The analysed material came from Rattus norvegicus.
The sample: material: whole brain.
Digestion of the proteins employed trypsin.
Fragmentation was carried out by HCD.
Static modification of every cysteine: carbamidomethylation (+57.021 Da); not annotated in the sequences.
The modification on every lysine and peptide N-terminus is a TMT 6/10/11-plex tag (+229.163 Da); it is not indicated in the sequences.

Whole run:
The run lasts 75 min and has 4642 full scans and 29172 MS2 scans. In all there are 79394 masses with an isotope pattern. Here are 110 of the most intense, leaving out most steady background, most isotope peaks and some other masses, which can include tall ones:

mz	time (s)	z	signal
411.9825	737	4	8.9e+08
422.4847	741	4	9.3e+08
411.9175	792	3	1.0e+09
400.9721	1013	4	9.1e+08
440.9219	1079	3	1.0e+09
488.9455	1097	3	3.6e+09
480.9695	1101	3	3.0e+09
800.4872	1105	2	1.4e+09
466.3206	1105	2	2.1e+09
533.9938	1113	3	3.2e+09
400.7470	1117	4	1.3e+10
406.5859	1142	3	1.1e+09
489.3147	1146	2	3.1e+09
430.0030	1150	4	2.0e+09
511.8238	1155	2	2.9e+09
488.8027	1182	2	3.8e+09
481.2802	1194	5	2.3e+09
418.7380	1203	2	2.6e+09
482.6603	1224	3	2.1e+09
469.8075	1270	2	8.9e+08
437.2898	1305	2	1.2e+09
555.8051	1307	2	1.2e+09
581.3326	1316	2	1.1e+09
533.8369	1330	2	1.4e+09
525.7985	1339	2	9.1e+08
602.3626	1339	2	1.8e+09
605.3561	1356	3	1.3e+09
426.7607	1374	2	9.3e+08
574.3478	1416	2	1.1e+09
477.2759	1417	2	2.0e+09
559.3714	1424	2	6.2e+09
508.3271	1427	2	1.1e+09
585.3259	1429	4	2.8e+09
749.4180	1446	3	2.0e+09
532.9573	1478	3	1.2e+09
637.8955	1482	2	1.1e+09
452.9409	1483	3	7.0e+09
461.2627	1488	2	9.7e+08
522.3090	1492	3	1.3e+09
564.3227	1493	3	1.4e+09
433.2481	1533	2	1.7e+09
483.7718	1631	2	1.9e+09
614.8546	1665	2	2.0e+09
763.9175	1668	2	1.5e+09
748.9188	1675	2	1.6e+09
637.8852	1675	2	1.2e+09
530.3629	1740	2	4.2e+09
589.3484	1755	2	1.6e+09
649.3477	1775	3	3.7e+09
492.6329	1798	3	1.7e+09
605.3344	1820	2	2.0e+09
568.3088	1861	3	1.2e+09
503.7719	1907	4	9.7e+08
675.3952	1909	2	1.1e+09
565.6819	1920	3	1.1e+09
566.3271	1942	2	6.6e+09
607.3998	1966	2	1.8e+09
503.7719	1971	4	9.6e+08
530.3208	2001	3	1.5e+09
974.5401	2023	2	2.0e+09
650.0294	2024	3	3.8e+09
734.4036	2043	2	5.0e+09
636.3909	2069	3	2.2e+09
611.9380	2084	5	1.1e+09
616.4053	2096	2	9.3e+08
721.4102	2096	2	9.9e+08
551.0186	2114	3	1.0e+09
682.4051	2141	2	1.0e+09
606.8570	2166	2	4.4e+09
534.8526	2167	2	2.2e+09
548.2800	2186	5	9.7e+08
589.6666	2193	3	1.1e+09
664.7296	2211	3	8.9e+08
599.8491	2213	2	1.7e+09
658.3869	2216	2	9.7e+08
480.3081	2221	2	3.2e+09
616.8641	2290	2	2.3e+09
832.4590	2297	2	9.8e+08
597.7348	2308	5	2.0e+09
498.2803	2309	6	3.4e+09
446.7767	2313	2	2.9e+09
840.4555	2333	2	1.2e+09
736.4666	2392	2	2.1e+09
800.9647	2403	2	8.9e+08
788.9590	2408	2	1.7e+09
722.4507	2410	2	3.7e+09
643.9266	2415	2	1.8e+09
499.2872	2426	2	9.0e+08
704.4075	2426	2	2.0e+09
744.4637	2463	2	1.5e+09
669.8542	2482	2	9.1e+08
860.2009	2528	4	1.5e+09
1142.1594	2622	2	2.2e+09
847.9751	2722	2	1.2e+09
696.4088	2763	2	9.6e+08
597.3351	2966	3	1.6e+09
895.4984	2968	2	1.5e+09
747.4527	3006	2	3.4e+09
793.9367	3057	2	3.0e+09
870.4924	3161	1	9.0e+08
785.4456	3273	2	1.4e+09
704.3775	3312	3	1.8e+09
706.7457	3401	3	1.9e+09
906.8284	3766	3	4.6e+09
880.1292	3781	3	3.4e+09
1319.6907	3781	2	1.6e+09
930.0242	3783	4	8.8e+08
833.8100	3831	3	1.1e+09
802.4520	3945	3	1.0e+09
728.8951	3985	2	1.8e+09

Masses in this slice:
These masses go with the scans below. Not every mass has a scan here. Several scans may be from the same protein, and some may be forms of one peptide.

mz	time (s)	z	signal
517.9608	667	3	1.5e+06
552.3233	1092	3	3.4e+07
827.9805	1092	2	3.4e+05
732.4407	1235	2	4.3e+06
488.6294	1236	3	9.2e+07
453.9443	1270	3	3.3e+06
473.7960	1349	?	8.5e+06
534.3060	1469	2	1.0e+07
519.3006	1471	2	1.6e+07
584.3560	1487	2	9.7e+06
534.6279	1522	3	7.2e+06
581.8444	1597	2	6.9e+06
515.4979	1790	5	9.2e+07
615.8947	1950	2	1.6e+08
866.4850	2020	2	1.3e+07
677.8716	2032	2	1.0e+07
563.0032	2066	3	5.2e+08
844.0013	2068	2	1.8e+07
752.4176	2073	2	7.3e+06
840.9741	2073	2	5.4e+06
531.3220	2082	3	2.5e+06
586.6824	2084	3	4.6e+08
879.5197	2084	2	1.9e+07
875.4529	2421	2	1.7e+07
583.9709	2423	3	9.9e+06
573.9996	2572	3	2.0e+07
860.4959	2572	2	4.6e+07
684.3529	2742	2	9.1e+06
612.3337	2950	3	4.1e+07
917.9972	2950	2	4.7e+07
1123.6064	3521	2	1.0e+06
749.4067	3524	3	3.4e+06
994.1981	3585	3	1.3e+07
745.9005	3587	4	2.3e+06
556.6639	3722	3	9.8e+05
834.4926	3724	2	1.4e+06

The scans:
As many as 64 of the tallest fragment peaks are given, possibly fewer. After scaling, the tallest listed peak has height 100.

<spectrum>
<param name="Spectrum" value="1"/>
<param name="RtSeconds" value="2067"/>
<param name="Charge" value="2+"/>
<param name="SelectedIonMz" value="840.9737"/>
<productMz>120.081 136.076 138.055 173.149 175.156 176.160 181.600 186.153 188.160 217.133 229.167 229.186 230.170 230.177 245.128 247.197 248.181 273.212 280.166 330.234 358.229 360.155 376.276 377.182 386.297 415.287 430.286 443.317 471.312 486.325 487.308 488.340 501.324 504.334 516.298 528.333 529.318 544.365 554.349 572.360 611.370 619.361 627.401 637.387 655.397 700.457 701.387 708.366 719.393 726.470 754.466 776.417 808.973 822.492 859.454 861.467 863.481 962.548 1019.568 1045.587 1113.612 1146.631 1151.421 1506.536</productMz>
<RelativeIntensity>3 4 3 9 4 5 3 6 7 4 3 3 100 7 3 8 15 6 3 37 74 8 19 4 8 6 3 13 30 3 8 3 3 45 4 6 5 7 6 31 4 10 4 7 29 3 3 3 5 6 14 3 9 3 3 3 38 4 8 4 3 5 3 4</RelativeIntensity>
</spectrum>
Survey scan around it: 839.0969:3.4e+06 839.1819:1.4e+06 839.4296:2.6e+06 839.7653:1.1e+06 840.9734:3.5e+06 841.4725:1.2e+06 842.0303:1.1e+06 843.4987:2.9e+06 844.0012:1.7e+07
Peaks accounted for:
120.081 imm(F)
217.133 PF-CO internal
230.170 tag ion
245.128 PF internal
330.234 a1
358.229 b1
360.155 PFD internal
376.276 y1
443.317 a2
471.312 b2
486.325 y2-H2O
487.308 y2-NH3
504.334 y2
544.365 a3
554.349 b3-H2O
572.360 b3
619.361 y3
655.397 b4-CH4SO
701.387 b4-H2O
719.393 b4
754.466 b5-CH4SO
808.973 parent-CH4SO^2
863.481 y5
962.548 y6
1045.587 y7-CH4SO
1113.612 b8-CH4SO
1146.631 y8-CH4SO
What it could be:
- QITM(+15.99)VPFDQK: 99%
Source protein: Rho GTPase-activating protein 26 (Arhgap26, A0A8I6APL5)

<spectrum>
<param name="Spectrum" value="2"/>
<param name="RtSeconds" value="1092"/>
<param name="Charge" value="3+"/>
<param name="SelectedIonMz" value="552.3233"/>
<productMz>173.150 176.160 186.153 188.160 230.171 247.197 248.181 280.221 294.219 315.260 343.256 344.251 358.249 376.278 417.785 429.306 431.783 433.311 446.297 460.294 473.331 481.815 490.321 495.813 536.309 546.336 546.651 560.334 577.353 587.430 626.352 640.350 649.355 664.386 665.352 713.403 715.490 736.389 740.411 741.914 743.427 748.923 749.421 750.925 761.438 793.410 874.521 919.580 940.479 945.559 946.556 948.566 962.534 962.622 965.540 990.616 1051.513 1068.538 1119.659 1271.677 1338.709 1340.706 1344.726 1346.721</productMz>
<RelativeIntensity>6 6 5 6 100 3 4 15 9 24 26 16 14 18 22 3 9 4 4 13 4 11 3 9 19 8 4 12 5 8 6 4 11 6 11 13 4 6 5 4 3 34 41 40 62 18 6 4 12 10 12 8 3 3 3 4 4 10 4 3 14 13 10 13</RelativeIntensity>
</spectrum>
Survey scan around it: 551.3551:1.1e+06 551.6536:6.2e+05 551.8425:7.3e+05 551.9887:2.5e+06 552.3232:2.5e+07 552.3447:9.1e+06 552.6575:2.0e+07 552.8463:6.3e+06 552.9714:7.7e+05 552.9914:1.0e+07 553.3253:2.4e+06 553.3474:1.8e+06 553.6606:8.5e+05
Peaks accounted for:
230.171 tag ion
294.219 b1^2
358.249 b2^2
376.278 y1
431.783 b3^2
460.294 b4^2
495.813 b5^2
536.309 y2
546.651 parent-NH3^3
560.334 b6^2
587.430 b1
640.350 b7^2
665.352 y3
715.490 b2
736.389 y4
793.410 y5
919.580 b4
940.479 y6
962.622 a5
990.616 b5
1051.513 y7-NH3
1068.538 y7
1119.659 b6
What it could be:
- KQFGAECK: 99%
Source protein: Pleiotrophin (Ptn, P63090)

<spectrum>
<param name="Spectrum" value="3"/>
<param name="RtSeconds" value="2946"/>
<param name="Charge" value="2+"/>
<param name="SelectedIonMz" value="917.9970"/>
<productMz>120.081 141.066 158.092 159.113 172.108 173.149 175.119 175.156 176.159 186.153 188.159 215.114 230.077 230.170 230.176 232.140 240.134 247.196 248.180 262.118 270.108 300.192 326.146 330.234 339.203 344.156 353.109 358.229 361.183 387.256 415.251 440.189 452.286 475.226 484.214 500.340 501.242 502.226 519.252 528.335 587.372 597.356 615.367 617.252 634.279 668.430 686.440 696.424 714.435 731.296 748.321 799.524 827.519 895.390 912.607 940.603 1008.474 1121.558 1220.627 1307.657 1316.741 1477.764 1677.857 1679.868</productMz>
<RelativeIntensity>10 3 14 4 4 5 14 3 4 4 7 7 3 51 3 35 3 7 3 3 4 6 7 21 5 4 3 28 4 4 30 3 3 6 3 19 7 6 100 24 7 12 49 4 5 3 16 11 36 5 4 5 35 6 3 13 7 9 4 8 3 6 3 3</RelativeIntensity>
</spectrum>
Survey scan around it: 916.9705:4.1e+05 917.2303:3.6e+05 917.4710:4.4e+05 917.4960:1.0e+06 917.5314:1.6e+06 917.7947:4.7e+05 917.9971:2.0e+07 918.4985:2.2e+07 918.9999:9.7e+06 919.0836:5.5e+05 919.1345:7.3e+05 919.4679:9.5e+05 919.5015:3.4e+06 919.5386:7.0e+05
Peaks accounted for:
120.081 imm(F)
158.092 y1-NH3
175.119 y1
215.114 y2-NH3
230.077 ND internal
230.170 tag ion
232.140 y2
262.118 FN internal
300.192 LSV internal
330.234 a1
344.156 y3-NH3
358.229 b1
361.183 y3
387.256 a2
415.251 b2
500.340 a3
501.242 y5-H2O
502.226 y5-NH3
519.252 y5
528.335 b3
587.372 a4
597.356 b4-H2O
615.367 b4
617.252 y6-NH3
634.279 y6
686.440 a5
696.424 b5-H2O
714.435 b5
731.296 y7-NH3
748.321 y7
799.524 a6
827.519 b6
895.390 y8
912.607 a7
940.603 b7
1008.474 y9
1121.558 y10
1220.627 y11
1307.657 y12
1316.741 b10
1477.764 y14
What it could be:
- QGLSVLLFNDGTEGR: 99%
Source protein: Phosphoacetylglucosamine mutase (Pgm3, A6I1U8)

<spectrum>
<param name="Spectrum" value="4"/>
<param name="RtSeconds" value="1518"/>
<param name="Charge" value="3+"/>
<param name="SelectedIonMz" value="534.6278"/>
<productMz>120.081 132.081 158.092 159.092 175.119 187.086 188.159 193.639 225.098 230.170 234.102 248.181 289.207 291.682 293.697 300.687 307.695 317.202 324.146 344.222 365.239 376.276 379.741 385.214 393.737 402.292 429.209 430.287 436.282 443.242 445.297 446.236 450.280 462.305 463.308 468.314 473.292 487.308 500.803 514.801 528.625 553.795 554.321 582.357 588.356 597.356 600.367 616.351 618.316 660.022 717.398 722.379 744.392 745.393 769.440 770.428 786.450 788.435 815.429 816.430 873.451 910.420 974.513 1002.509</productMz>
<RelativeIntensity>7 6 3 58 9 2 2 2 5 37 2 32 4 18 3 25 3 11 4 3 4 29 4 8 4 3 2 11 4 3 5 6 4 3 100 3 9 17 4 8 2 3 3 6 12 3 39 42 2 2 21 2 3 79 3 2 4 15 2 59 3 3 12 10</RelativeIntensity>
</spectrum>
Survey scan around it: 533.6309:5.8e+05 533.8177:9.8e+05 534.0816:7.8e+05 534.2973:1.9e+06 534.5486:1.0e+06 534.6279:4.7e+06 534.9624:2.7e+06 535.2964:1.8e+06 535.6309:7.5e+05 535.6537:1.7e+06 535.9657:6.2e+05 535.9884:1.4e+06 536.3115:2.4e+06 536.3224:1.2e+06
Peaks accounted for:
159.092 imm(W)
225.098 HS internal
230.170 tag ion
289.207 a1
291.682 y3-H2O^2
300.687 y3^2
317.202 b1
324.146 WH internal
376.276 y1
385.214 y4-NH3^2
402.292 a2
430.287 b2
445.297 y2-H2O
463.308 y2
487.308 b3
528.625 parent-H2O^3
582.357 y3-H2O
588.356 a4
600.367 y3
616.351 b4
717.398 a5
745.393 b5
786.450 y4
788.435 a6
816.430 b6
974.513 a7
1002.509 b7
What it could be:
- SLGEEAWHSK: 99%
Source protein: Neural cell adhesion molecule 1 (Ncam1, P13596)

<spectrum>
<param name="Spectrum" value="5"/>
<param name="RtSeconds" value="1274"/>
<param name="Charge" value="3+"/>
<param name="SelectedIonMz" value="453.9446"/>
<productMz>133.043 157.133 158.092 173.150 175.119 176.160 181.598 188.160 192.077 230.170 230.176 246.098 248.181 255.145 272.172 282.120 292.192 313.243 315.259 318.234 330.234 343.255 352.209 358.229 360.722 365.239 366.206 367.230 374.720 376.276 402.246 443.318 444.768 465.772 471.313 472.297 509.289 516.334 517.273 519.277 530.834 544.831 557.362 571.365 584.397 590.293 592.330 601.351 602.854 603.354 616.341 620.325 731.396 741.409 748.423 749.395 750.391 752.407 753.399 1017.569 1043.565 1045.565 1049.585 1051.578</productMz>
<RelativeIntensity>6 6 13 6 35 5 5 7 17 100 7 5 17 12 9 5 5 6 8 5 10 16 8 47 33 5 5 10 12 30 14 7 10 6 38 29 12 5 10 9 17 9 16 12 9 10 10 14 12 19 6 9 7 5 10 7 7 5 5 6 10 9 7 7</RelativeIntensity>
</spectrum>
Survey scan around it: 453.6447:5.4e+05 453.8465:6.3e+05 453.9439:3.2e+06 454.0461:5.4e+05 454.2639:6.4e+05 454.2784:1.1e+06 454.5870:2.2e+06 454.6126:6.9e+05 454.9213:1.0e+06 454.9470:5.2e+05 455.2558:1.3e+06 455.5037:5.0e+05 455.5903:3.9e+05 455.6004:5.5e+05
Peaks accounted for:
133.043 imm(C(cam))
158.092 y1-NH3
175.119 y1
230.170 tag ion
255.145 y2-NH3
272.172 y2
315.259 a1
343.255 b1
444.768 y5^2
472.297 b2
509.289 y6^2
544.831 b5^2
571.365 b3
731.396 b4
1017.569 y6
What it could be:
- IEVCKPR: 99%
Source protein: Sperm-associated antigen 1 (Spag1, Q5U2X2)

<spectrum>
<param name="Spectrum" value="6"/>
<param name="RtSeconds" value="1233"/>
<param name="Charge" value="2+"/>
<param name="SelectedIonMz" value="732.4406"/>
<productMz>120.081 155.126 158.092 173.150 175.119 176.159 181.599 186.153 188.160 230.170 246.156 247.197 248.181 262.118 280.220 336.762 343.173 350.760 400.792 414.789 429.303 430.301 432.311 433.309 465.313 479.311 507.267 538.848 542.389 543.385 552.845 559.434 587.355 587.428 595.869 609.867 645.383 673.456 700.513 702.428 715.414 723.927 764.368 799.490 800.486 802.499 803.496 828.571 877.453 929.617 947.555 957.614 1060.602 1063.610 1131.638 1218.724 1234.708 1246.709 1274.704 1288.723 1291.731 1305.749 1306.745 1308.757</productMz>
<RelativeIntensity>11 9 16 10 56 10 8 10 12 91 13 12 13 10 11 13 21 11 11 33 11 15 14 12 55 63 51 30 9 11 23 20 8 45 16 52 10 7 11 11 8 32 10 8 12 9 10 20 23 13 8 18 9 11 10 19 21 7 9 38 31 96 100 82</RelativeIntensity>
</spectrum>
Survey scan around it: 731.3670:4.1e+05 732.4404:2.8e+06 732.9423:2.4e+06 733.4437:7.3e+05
Peaks accounted for:
120.081 imm(F)
158.092 y1-NH3
175.119 y1
230.170 tag ion
246.156 y2
343.173 y3-NH3
479.311 b4^2
507.267 y4
552.845 b5^2
559.434 a1
587.428 b1
609.867 b6^2
645.383 b7^2
700.513 b2
723.927 parent-NH3^2
764.368 y6
828.571 b3
877.453 y7
929.617 a4
957.614 b4
1218.724 b6
What it could be:
- KLQEFNAR: 99%
Source protein: Calcium/calmodulin-dependent protein kinase type IV (Camk4, P13234)

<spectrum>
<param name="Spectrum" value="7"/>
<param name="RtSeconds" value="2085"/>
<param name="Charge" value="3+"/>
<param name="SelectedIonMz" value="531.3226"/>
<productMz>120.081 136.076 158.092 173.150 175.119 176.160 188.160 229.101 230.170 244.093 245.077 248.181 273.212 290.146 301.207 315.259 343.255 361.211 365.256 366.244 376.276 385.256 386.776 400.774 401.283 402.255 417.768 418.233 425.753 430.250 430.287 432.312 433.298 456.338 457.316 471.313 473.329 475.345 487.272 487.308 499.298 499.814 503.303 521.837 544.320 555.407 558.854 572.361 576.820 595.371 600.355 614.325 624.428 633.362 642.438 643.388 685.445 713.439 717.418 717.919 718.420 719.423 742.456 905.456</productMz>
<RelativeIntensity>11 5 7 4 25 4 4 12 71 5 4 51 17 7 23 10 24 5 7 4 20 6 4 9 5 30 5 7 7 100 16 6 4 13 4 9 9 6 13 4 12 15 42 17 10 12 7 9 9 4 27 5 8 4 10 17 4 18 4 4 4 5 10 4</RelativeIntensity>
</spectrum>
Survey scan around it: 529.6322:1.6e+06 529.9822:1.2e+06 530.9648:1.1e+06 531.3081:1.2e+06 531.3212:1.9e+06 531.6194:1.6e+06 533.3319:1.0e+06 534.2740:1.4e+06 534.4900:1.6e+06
Peaks accounted for:
158.092 y1-NH3
175.119 y1
230.170 tag ion
315.259 a1
343.255 b1
425.753 b5^2
471.313 b2
544.320 y5
572.361 a3
600.355 b3
643.388 y6
685.445 a4
713.439 b4
742.456 y7
What it could be:
- LQELHVVGAQLR: 99%
Source protein: Leucine rich repeat and Ig domain containing 2 (Lingo2, M0R752)

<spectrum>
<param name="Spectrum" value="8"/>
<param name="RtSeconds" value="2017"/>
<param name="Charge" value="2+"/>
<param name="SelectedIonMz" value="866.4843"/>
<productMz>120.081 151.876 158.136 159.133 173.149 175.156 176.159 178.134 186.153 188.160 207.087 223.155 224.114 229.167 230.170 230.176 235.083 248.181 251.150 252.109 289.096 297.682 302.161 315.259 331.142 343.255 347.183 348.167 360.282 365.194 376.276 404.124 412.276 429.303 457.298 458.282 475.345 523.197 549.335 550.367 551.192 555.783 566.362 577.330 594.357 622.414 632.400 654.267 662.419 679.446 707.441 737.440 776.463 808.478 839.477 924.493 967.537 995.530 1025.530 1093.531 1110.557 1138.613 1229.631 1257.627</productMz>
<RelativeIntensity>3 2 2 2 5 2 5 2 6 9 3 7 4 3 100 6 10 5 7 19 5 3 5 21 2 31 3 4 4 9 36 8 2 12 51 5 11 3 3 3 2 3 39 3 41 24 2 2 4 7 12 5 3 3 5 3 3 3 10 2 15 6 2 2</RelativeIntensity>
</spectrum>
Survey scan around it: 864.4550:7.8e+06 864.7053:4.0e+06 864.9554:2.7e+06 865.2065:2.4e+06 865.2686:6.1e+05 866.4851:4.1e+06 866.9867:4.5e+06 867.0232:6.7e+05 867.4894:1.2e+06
Peaks accounted for:
120.081 imm(F)
223.155 HL-CO internal
224.114 NH-CO internal
230.170 tag ion
251.150 HL internal
252.109 NH internal
289.096 CGA internal
315.259 a1
331.142 LCG internal
343.255 b1
365.194 NHL internal
376.276 y1
404.124 CGAD internal
429.303 a2
457.298 b2
475.345 y2
555.783 b8^2
566.362 a3
577.330 b3-NH3
594.357 b3
622.414 y3
679.446 a4
707.441 b4
737.440 y4
808.478 y5
924.493 b6
967.537 a7
995.530 b7
1025.530 y7
1093.531 b8-NH3
1110.557 b8
1138.613 y8
1229.631 a9
1257.627 b9
What it could be:
- LNHLCGADFVK: 99%
Source protein: Phosphoacetylglucosamine mutase (Pgm3, A6I1U8)

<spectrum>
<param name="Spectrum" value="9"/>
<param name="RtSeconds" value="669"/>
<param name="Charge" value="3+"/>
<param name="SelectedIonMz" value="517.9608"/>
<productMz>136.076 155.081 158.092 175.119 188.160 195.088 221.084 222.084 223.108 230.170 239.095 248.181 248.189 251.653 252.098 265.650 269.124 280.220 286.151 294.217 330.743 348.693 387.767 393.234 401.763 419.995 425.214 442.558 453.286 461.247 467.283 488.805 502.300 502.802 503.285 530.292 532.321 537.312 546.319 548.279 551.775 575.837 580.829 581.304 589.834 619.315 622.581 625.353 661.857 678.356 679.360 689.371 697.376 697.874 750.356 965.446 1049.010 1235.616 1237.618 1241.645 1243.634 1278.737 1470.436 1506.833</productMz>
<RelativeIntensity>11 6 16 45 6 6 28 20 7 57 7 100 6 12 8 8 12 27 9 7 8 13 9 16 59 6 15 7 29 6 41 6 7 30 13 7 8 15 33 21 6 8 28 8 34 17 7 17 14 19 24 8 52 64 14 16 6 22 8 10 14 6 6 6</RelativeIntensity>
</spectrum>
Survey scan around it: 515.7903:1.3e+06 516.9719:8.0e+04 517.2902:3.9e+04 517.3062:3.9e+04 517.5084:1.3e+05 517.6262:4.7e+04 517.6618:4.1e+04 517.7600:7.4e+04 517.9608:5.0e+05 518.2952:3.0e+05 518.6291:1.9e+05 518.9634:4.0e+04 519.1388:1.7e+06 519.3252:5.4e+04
Peaks accounted for:
158.092 y1-NH3
175.119 y1
230.170 tag ion
286.151 y2-NH3
294.217 b1^2
401.763 b3^2
461.247 y4
467.283 b4^2
502.802 b5^2
537.312 b6-H2O^2
546.319 b6^2
548.279 y5
580.829 b7-H2O^2
589.834 b7^2
619.315 y6
625.353 b8^2
750.356 y7
965.446 y9
What it could be:
- KTNMASSAQR: 99%
Source protein: Centrin 2 (Cetn2, G3V9W0)

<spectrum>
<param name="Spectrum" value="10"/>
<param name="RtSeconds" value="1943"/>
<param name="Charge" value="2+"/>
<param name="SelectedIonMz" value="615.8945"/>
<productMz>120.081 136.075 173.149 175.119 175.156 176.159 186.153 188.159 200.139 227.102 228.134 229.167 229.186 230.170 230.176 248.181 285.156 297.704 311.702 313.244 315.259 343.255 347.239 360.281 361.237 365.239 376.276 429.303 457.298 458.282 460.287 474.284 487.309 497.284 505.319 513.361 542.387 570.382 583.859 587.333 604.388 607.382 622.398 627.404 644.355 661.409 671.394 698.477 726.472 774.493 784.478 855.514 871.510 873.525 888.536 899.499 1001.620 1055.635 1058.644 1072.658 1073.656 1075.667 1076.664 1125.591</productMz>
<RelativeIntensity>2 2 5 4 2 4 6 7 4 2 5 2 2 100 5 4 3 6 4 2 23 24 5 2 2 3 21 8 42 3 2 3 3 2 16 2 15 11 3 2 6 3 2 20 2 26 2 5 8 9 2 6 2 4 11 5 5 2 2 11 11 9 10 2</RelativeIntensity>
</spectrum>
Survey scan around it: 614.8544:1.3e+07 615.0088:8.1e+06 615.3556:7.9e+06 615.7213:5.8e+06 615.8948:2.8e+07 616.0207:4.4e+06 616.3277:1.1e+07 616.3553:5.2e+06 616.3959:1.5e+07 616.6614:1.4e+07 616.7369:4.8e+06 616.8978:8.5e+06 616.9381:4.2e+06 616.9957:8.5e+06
Peaks accounted for:
200.139 NI-CO internal
228.134 NI internal
230.170 tag ion
285.156 NIG internal
315.259 a1
343.255 b1
376.276 y1
429.303 a2
457.298 b2
487.309 y2-H2O
505.319 y2
542.387 a3
570.382 b3
604.388 y3
607.382 parent-NH3^2
627.404 b4
661.409 y4
698.477 a5
726.472 b5
774.493 y5
855.514 b6
871.510 y6-NH3
888.536 y6
What it could be:
- LNIGVEK: 99%
Source protein: Sphingosine 1-phosphate receptor 1 (S1pr1, P48303)

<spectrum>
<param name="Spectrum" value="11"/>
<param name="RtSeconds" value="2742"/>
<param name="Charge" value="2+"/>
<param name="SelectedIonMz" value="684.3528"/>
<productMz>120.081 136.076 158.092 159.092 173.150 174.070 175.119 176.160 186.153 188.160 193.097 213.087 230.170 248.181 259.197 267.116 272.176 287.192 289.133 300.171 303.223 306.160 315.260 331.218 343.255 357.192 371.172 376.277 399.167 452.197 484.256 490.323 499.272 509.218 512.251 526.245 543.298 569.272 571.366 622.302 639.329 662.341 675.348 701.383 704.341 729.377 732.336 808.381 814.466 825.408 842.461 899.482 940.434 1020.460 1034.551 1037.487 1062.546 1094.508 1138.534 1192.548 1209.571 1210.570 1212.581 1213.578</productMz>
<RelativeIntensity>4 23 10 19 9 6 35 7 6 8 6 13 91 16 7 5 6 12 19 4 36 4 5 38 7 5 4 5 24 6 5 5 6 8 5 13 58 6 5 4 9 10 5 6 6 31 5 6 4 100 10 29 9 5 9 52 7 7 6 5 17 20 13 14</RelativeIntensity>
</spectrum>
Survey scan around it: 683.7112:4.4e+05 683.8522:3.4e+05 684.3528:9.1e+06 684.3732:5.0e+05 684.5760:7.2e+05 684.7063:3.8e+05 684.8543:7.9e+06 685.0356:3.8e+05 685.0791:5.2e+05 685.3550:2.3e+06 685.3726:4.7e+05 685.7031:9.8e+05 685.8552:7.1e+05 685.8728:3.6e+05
Peaks accounted for:
136.076 imm(Y)
158.092 y1-NH3
159.092 imm(W)
175.119 y1
213.087 PD internal
230.170 tag ion
272.176 WL-CO internal
289.133 y2-NH3
300.171 WL internal
303.223 a1
306.160 y2
331.218 b1
357.192 WLG internal
399.167 PDW internal
452.197 y3-NH3
509.218 y4-NH3
512.251 PDWL internal
526.245 y4
543.298 b3
569.272 PDWLG internal
622.302 y5-NH3
639.329 y5
675.348 parent-H2O^2
701.383 a4
729.377 b4
732.336 PDWLGY internal
808.381 y6-NH3
814.466 a5
825.408 y6
842.461 b5
899.482 b6
940.434 y7
1020.460 y8-NH3
1034.551 a7
1037.487 y8
1062.546 b7
What it could be:
- TPDWLGYMR: 99%
Source protein: Phosphofurin acidic cluster sorting protein 2 (Pacs2, D3ZJG4)

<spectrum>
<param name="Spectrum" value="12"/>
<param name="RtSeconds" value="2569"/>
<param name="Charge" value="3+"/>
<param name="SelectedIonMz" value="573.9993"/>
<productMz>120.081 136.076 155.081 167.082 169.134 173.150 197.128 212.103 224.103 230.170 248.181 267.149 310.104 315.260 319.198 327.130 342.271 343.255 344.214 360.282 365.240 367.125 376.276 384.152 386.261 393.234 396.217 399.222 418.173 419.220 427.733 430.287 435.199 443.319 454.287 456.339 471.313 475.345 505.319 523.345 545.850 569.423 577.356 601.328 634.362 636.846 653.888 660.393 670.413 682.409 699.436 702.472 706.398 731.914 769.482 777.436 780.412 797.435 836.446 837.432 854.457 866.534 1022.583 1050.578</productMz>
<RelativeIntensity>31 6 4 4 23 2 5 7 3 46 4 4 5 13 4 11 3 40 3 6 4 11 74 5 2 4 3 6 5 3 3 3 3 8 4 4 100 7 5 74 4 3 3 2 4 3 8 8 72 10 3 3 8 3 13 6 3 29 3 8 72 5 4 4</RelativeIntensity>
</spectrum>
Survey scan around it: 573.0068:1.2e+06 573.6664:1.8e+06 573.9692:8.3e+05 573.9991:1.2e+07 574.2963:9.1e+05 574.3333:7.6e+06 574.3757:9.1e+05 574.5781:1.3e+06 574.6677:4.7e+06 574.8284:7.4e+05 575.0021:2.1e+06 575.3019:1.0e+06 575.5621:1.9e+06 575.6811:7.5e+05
Peaks accounted for:
120.081 imm(F)
155.081 GP internal
169.134 PV-CO internal
197.128 PV internal
212.103 PN internal
230.170 tag ion
315.260 a1
327.130 PND internal
343.255 b1
376.276 y1
384.152 PNDG internal
443.319 a2
454.287 b2-NH3
471.313 b2
523.345 y2
670.413 y3
682.409 b4
769.482 y4
780.412 b5-NH3
797.435 b5
836.446 b6-H2O
837.432 b6-NH3
854.457 b6
866.534 y5
1022.583 a8
1050.578 b8
What it could be:
- IQPNDGPVFFK: 99%
Source protein: CB1 cannabinoid receptor-interacting protein 1 (Cnrip1, Q5M7A7)

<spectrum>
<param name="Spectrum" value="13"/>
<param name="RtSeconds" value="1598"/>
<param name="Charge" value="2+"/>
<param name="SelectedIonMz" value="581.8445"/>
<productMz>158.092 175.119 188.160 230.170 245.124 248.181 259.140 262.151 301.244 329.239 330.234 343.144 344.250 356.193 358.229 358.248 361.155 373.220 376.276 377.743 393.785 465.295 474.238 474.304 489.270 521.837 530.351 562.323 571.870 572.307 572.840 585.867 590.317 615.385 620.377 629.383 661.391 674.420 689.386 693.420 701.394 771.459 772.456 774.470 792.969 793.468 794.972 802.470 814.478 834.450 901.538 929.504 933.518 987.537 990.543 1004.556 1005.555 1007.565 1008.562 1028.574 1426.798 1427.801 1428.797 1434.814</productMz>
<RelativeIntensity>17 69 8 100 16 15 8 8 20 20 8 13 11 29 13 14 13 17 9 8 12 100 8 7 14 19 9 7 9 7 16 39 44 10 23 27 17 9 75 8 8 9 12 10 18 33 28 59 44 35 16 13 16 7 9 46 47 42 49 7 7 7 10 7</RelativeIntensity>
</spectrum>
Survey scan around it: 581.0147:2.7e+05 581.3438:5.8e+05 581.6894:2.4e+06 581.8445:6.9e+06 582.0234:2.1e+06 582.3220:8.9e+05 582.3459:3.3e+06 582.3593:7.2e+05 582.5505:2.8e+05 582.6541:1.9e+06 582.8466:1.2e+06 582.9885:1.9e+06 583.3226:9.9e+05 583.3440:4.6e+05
Peaks accounted for:
158.092 y1-NH3
175.119 y1
230.170 tag ion
245.124 y2-NH3
262.151 y2
301.244 a1
329.239 b1
343.144 CTV-H2O internal
361.155 CTV internal
474.238 CTVL internal
474.304 y4
489.270 b2
562.323 a3
572.307 b3-H2O
572.840 parent-H2O^2
590.317 b3
661.391 a4
674.420 y6
689.386 b4
774.470 a5
802.470 b5
834.450 y7
901.538 b6
What it could be:
- VCTVLVSR: 99%
Source protein: Neurotensin receptor type 2 (Ntsr2, Q63384)
Probably co-isolated: QKVDLQSLPTR (3+), giving y3 373.220, y6 701.394, y7 814.478, y8 929.504, y9 1028.574

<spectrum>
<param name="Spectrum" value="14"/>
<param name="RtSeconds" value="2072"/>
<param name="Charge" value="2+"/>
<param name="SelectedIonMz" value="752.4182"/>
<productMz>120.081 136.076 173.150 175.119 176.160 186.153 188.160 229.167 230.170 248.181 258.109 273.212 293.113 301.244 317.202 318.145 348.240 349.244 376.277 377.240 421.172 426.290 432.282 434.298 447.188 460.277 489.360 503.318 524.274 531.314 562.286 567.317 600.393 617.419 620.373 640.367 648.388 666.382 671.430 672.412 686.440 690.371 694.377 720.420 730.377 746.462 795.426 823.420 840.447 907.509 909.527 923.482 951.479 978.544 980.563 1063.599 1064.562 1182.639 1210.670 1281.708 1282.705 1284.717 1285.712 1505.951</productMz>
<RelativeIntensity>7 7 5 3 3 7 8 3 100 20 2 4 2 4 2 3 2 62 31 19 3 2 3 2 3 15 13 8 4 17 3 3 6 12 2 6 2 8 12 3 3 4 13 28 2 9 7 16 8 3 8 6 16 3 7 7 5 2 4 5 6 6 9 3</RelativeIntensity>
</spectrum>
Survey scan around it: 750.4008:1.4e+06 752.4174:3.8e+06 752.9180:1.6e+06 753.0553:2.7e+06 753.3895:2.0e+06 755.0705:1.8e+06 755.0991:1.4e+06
Peaks accounted for:
120.081 imm(F)
136.076 imm(Y)
230.170 tag ion
349.244 a1
376.277 y1
377.240 b1
421.172 YEQ internal
460.277 b2-CH4SO
489.360 y2
524.274 b2
531.314 b3-CH4SO
567.317 a3
600.393 y3-NH3
617.419 y3
694.377 b4-CH4SO
720.420 parent-CH4SO^2
746.462 y4
823.420 b5-CH4SO
909.527 y5
951.479 b6-CH4SO
980.563 y6
1063.599 y7-CH4SO
1064.562 b7-CH4SO
What it could be:
- FM(+15.99)AYEQIK: 99%
Source protein: Mitochondrial adenyl nucleotide antiporter SLC25A23 (Slc25a23, M0R4V4)

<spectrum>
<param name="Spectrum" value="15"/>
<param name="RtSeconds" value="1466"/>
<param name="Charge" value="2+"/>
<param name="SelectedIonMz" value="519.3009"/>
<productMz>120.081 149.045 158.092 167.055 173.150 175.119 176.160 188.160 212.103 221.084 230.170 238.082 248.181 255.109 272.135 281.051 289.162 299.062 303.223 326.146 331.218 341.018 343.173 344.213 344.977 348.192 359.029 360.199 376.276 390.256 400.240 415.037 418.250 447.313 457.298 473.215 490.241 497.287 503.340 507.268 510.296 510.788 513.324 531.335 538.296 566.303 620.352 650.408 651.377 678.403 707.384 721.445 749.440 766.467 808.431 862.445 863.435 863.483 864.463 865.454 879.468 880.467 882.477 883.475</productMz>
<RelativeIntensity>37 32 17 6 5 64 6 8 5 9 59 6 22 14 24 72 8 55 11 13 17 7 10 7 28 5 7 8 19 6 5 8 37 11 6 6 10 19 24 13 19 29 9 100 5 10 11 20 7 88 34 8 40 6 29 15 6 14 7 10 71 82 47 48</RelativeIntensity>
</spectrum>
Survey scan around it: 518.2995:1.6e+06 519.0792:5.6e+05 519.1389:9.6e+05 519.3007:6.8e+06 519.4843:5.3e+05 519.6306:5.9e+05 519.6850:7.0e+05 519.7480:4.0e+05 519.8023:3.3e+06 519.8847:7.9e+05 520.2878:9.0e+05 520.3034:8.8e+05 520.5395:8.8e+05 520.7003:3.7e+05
Peaks accounted for:
120.081 imm(F)
158.092 y1-NH3
175.119 y1
230.170 tag ion
272.135 y2-NH3
289.162 y2
303.223 a1
331.218 b1
343.173 y3-NH3
348.192 SLF internal
360.199 y3
390.256 a2
400.240 b2-H2O
418.250 b2
490.241 y4-NH3
503.340 a3
507.268 y4
510.296 parent-H2O^2
510.788 parent-NH3^2
513.324 b3-H2O
531.335 b3
620.352 y5
650.408 a4
678.403 b4
707.384 y6
721.445 a5
749.440 b5
863.483 b6
What it could be:
- TSLFANR: 99%
Source protein: Arf-GAP with GTPase, ANK repeat and PH domain-containing protein 2 (Agap2, Q8CGU4)

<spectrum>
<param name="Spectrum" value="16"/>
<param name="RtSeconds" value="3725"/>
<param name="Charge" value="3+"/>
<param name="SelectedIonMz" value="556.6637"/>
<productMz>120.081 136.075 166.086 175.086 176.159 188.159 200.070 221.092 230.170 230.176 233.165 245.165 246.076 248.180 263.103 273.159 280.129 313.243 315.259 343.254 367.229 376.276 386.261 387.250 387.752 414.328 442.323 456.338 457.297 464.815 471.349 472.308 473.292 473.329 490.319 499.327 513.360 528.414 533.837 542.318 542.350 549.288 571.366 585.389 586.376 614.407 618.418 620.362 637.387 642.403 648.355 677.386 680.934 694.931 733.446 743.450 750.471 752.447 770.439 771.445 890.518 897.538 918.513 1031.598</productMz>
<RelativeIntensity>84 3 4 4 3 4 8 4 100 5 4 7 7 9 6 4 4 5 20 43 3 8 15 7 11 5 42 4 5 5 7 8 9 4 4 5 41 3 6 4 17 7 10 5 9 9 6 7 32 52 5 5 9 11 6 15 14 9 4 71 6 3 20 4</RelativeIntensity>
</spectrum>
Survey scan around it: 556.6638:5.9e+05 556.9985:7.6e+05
Peaks accounted for:
120.081 imm(F)
166.086 y1
230.170 tag ion
263.103 y2-NH3
280.129 y2
315.259 a1
343.254 b1
367.229 y4-NH3^2
414.328 a2
442.323 b2
471.349 LK internal
472.308 KN internal
513.360 b3
585.389 LKN internal
614.407 a4
618.418 FLK internal
620.362 y3-NH3
637.387 y3
642.403 b4
694.931 b8^2
733.446 y4-NH3
743.450 a5
750.471 y4
771.445 b5
890.518 a6
897.538 y5
918.513 b6
1031.598 b7
What it could be:
- IVAEEFLKNF: 99%
Source protein: Actin related protein 2/3 complex, subunit 4 (Arpc4, A0ABZ3NNN1)

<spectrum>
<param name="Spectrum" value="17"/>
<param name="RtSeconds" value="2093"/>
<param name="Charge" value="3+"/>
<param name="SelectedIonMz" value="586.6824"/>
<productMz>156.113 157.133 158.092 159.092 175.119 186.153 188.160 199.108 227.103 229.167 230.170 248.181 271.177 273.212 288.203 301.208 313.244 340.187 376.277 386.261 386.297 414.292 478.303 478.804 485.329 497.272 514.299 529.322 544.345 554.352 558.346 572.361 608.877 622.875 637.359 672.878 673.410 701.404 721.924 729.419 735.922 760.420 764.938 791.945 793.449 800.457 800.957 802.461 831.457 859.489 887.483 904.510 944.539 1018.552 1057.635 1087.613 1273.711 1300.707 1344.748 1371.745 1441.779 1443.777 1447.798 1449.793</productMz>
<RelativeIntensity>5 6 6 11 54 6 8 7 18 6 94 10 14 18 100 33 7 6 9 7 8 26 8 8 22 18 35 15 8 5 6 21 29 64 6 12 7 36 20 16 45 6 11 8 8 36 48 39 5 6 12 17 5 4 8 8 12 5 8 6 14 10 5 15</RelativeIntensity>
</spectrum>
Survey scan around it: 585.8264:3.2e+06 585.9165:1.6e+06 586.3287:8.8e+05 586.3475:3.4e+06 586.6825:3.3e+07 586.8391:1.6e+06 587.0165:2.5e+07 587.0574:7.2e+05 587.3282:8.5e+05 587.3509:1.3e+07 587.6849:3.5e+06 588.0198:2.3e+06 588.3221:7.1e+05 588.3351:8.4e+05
Peaks accounted for:
158.092 y1-NH3
159.092 imm(W)
175.119 y1
199.108 PE-CO internal
227.103 PE internal
230.170 tag ion
271.177 y2-NH3
273.212 a1
288.203 y2
301.208 b1
340.187 PEI internal
386.297 a2
414.292 b2
485.329 b3
497.272 y4-NH3
514.299 y4
529.322 y6^2
544.345 WK internal
554.352 b4-H2O
572.361 b4
622.875 b7^2
637.359 y8^2
672.878 y9^2
673.410 a5
701.404 b5
729.419 y10^2
735.922 b9^2
760.420 SEWK internal
859.489 a6
887.483 b6
1057.635 y6
1273.711 y8
1344.748 y9
What it could be:
- ALASEWKPEIR: 99%
Source protein: Neural cell adhesion molecule 1 (Ncam1, P13596)

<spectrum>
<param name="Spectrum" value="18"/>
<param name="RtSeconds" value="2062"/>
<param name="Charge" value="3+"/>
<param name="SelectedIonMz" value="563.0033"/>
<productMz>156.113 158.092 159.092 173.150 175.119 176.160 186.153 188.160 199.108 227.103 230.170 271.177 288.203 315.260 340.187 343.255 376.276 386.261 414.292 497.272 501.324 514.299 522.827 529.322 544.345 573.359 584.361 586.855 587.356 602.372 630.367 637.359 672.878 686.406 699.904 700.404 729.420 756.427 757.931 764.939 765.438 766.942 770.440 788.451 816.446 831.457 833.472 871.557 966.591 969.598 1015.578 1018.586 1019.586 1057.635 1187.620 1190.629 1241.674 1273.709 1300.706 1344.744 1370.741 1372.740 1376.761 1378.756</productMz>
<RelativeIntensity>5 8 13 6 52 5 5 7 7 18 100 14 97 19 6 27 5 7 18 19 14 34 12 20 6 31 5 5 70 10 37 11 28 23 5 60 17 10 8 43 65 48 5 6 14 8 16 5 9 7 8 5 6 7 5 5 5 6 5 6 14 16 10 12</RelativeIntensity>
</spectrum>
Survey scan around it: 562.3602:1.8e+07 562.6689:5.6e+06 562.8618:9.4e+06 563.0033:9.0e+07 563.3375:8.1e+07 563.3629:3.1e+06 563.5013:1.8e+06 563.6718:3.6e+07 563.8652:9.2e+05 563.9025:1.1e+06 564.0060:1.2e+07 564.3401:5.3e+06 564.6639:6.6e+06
Against scan 17, this peptide measures about 71.04 Da lighter. Recurring here: scan 17's y2, y4, y6, y6^2, y8, y8^2, y9 and y9^2. Moved by the same mass: that scan's b2 to 343.255 (b1 here), b3 to 414.292 (b2 here), b4 to 501.324 (b3 here), b5 to 630.367 (b4 here), b6 to 816.446 (b5 here).
Peaks accounted for:
158.092 y1-NH3
159.092 imm(W)
175.119 y1
199.108 PE-CO internal
227.103 PE internal
230.170 tag ion
271.177 y2-NH3
288.203 y2
315.260 a1
340.187 PEI internal
343.255 b1
414.292 b2
497.272 y4-NH3
501.324 b3
514.299 y4
529.322 y6^2
544.345 WK internal
584.361 KPE internal
587.356 b6^2
602.372 a4
630.367 b4
637.359 y8^2
672.878 y9^2
700.404 b8^2
770.440 EWKP internal
788.451 a5
816.446 b5
871.557 y5
1057.635 y6
1273.709 y8
1344.744 y9
What it could be:
- LASEWKPEIR: 99%
Source protein: Neural cell adhesion molecule 1 (Ncam1, P13596)

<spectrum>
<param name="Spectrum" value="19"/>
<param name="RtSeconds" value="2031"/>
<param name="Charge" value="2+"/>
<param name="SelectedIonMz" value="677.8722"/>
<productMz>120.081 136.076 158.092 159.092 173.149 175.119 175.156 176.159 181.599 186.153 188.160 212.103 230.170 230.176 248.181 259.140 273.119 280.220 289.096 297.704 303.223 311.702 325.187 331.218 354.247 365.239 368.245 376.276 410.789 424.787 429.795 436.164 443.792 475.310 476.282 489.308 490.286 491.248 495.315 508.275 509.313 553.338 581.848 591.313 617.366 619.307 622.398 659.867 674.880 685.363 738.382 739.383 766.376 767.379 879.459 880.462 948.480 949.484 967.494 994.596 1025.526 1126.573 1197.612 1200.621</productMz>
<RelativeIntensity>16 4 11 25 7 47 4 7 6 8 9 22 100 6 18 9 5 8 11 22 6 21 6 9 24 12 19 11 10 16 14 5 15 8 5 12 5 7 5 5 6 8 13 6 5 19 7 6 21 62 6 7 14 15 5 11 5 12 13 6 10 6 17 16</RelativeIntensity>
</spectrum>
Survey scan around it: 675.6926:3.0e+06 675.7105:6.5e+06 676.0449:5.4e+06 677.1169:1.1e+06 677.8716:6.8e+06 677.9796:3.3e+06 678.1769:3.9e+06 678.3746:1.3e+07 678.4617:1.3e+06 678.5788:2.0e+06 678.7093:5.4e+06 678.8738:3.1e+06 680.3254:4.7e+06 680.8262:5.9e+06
Peaks accounted for:
120.081 imm(F)
158.092 y1-NH3
175.119 y1
230.170 tag ion
259.140 y2-NH3
303.223 a1
331.218 b1
476.282 y4
491.248 b2
591.313 a3
619.307 b3
738.382 a4
766.376 b4
879.459 b5
948.480 b6-H2O
What it could be:
- TCQFLSITR: 99%
Source protein: Required for meiotic nuclear division 1 homolog (Rmnd1, E9PU34)

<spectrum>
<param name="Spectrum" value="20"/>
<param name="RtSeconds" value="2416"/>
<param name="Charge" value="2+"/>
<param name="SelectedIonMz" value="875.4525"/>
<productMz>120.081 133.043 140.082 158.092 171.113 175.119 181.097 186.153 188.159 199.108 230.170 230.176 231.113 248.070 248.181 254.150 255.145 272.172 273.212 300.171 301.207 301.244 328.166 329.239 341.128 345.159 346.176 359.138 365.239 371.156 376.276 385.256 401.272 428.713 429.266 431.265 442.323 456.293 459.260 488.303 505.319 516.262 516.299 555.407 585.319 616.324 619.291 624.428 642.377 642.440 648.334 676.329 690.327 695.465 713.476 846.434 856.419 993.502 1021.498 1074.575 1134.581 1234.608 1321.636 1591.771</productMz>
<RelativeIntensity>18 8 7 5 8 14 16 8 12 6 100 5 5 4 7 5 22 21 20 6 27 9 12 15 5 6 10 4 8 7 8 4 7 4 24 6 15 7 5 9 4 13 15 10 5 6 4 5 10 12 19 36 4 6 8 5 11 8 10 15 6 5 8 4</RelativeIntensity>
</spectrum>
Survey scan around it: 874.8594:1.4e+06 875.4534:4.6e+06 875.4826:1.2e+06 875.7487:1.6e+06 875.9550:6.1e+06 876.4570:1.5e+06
Peaks accounted for:
120.081 imm(F)
133.043 imm(C(cam))
158.092 y1-NH3
171.113 PT-CO internal
175.119 y1
181.097 PT-H2O internal
199.108 PT internal
230.170 tag ion
248.070 SC internal
255.145 y2-NH3
272.172 y2
273.212 a1
301.207 b1
328.166 PTF-H2O internal
341.128 CPT-H2O internal
345.159 LCA internal
346.176 PTF internal
359.138 CPT internal
385.256 y3
401.272 a2
429.266 b2
456.293 y4
459.260 PTFL internal
488.303 a3
516.299 b3
616.324 y5
619.291 PTFLC internal
648.334 a4
676.329 b4
690.327 PTFLCA internal
856.419 b6-H2O
993.502 a7
1021.498 b7
1074.575 y9
1134.581 b8
1234.608 y10
1321.636 y11
What it could be:
- AQSCPTFLCALPR: 99%
Source protein: ATP synthase mitochondrial F1 complex assembly factor 1 (Predicted), isoform CRA_a (Atpaf1, A6JZ48)

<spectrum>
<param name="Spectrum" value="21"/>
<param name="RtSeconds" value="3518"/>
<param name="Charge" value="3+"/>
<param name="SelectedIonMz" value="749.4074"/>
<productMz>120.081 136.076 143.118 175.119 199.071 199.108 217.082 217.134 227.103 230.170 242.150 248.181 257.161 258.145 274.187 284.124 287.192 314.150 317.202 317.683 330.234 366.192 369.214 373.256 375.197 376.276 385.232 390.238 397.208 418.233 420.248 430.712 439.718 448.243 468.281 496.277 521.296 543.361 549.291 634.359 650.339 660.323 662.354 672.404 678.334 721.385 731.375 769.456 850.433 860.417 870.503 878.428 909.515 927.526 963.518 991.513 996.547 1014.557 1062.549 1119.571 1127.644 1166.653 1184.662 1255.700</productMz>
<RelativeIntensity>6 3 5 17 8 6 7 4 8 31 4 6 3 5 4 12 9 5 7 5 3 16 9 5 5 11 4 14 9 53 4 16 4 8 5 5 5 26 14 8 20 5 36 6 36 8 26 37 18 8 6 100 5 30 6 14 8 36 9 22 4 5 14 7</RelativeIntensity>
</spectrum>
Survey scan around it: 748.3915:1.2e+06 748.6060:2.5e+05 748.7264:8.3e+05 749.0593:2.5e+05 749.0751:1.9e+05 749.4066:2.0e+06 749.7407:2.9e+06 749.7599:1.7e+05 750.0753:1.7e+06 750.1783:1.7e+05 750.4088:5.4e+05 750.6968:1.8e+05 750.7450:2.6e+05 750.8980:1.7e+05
Peaks accounted for:
120.081 imm(F)
175.119 y1
199.071 SE-H2O internal
199.108 TP internal
217.082 SE internal
227.103 PE internal
230.170 tag ion
242.150 LAG internal
257.161 y2-NH3
258.145 GLS internal
274.187 y2
284.124 PEG internal
287.192 b1
373.256 y3
385.232 y7^2
390.238 a2
397.208 PEGL internal
418.233 b2
496.277 PEGLV internal
543.361 y5
634.359 a4
662.354 b4
672.404 y6
731.375 b5-H2O
769.456 y7
850.433 a6
860.417 b6-H2O
870.503 y8
878.428 b6
909.515 y9-H2O
927.526 y9
963.518 a7
991.513 b7
996.547 y10-H2O
1014.557 y10
1062.549 b8
1119.571 b9
1127.644 y11
1166.653 y12-H2O
1184.662 y12
1255.700 y13
What it could be:
- GMPFSELAGLSGTPEGLVVR: 99%
Source protein: SKI2 subunit of superkiller complex (Skic2, A0ABK0KVJ4)

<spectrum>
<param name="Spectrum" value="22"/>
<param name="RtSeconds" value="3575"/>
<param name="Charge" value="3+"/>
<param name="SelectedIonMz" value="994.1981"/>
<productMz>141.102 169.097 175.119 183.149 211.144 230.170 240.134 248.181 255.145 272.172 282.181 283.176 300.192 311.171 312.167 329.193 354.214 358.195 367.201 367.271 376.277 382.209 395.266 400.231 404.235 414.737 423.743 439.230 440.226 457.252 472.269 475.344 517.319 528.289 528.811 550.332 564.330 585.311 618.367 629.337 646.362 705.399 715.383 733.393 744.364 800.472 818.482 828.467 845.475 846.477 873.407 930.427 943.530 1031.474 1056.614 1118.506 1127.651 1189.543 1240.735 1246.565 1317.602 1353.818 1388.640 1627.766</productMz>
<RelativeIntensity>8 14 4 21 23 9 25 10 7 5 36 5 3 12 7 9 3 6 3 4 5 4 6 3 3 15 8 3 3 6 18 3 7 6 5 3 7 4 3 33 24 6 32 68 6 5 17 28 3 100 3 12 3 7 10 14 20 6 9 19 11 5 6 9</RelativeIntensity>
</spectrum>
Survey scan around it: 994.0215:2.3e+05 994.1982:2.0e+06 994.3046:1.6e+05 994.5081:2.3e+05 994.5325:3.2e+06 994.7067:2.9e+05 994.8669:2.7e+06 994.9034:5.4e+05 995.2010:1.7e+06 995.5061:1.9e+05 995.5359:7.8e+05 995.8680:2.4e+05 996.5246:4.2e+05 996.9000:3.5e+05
Peaks accounted for:
141.102 PA-CO internal
169.097 PA internal
175.119 y1
183.149 IP-CO internal
211.144 IP internal
230.170 tag ion
240.134 PAA internal
255.145 y2-NH3
272.172 y2
282.181 PLA internal
311.171 PAAA internal
312.167 y3-NH3
329.193 y3
382.209 PAAAA internal
395.266 IPLA internal
400.231 y4
404.235 b2
439.230 PAAAAG internal
440.226 y5-NH3
457.252 y5
517.319 b3
528.289 y6
618.367 a4
629.337 y7
646.362 b4
705.399 a5
715.383 b5-H2O
733.393 b5
744.364 y8
818.482 a6
828.467 b6-H2O
846.477 b6
873.407 y9
930.427 y10
943.530 b7
1031.474 y11
1056.614 b8
1118.506 y12
1127.651 b9
1189.543 y13
1240.735 b10
1246.565 y14
1317.602 y15
1353.818 b11
1388.640 y16
1627.766 y19
What it could be:
- SSLESIPLALLPAAAAGASTGEDTAGAGPR: 99%
Source protein: Exocyst complex component 8 (Exoc8, O54924)

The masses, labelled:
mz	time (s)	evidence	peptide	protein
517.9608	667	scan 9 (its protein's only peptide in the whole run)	KTNMASSAQR	Cetn2 (rests on one peptide)
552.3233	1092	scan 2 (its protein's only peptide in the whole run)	KQFGAECK	Ptn (rests on one peptide)
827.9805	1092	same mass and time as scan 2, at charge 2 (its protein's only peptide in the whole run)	KQFGAECK	Ptn (rests on one peptide)
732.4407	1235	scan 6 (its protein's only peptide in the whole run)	KLQEFNAR	Camk4 (rests on one peptide)
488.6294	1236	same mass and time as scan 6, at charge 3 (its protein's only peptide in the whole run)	KLQEFNAR	Camk4 (rests on one peptide)
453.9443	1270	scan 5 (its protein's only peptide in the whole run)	IEVCKPR	Spag1 (rests on one peptide)
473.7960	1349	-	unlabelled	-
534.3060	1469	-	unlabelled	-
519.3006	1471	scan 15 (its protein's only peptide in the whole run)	TSLFANR	Agap2 (rests on one peptide)
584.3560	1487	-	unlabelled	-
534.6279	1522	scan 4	SLGEEAWHSK	Ncam1
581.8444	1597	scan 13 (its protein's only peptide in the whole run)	VCTVLVSR	Ntsr2 (rests on one peptide)
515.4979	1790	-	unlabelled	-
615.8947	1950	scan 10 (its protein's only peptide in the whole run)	LNIGVEK	S1pr1 (rests on one peptide)
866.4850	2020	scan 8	LNHLCGADFVK	Pgm3
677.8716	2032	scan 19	TCQFLSITR	Rmnd1
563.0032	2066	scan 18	LASEWKPEIR	Ncam1
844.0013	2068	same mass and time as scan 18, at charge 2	LASEWKPEIR	Ncam1
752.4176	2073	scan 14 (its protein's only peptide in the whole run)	FM(+15.99)AYEQIK	Slc25a23 (rests on one peptide)
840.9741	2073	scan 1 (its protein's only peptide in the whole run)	QITM(+15.99)VPFDQK	Arhgap26 (rests on one peptide)
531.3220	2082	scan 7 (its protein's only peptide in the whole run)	LQELHVVGAQLR	Lingo2 (rests on one peptide)
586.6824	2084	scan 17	ALASEWKPEIR	Ncam1
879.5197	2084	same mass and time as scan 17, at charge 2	ALASEWKPEIR	Ncam1
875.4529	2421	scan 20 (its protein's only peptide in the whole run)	AQSCPTFLCALPR	Atpaf1 (rests on one peptide)
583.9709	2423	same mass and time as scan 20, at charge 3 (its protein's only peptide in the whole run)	AQSCPTFLCALPR	Atpaf1 (rests on one peptide)
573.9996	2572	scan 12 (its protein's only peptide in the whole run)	IQPNDGPVFFK	Cnrip1 (rests on one peptide)
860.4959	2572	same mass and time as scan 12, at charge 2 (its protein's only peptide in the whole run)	IQPNDGPVFFK	Cnrip1 (rests on one peptide)
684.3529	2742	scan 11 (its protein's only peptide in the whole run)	TPDWLGYMR	Pacs2 (rests on one peptide)
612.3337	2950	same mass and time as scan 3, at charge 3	QGLSVLLFNDGTEGR	Pgm3
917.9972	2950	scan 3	QGLSVLLFNDGTEGR	Pgm3
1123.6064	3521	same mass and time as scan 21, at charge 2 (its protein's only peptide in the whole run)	GMPFSELAGLSGTPEGLVVR	Skic2 (rests on one peptide)
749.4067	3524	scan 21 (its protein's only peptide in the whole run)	GMPFSELAGLSGTPEGLVVR	Skic2 (rests on one peptide)
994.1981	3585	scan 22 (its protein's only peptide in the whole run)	SSLESIPLALLPAAAAGASTGEDTAGAGPR	Exoc8 (rests on one peptide)
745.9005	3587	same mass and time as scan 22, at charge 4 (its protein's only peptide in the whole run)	SSLESIPLALLPAAAAGASTGEDTAGAGPR	Exoc8 (rests on one peptide)
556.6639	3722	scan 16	IVAEEFLKNF	Arpc4
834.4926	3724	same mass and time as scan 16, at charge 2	IVAEEFLKNF	Arpc4

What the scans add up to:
- Scans 3 and 8: 2 peptides of Phosphoacetylglucosamine mutase (Pgm3, A6I1U8). These scans cover residues 230-255 of its 552 residues.
- Scans 4, 17 and 18: 3 peptides of Neural cell adhesion molecule 1 (Ncam1, P13596). These scans cover residues 550-559 and 651-661 of its 858 residues.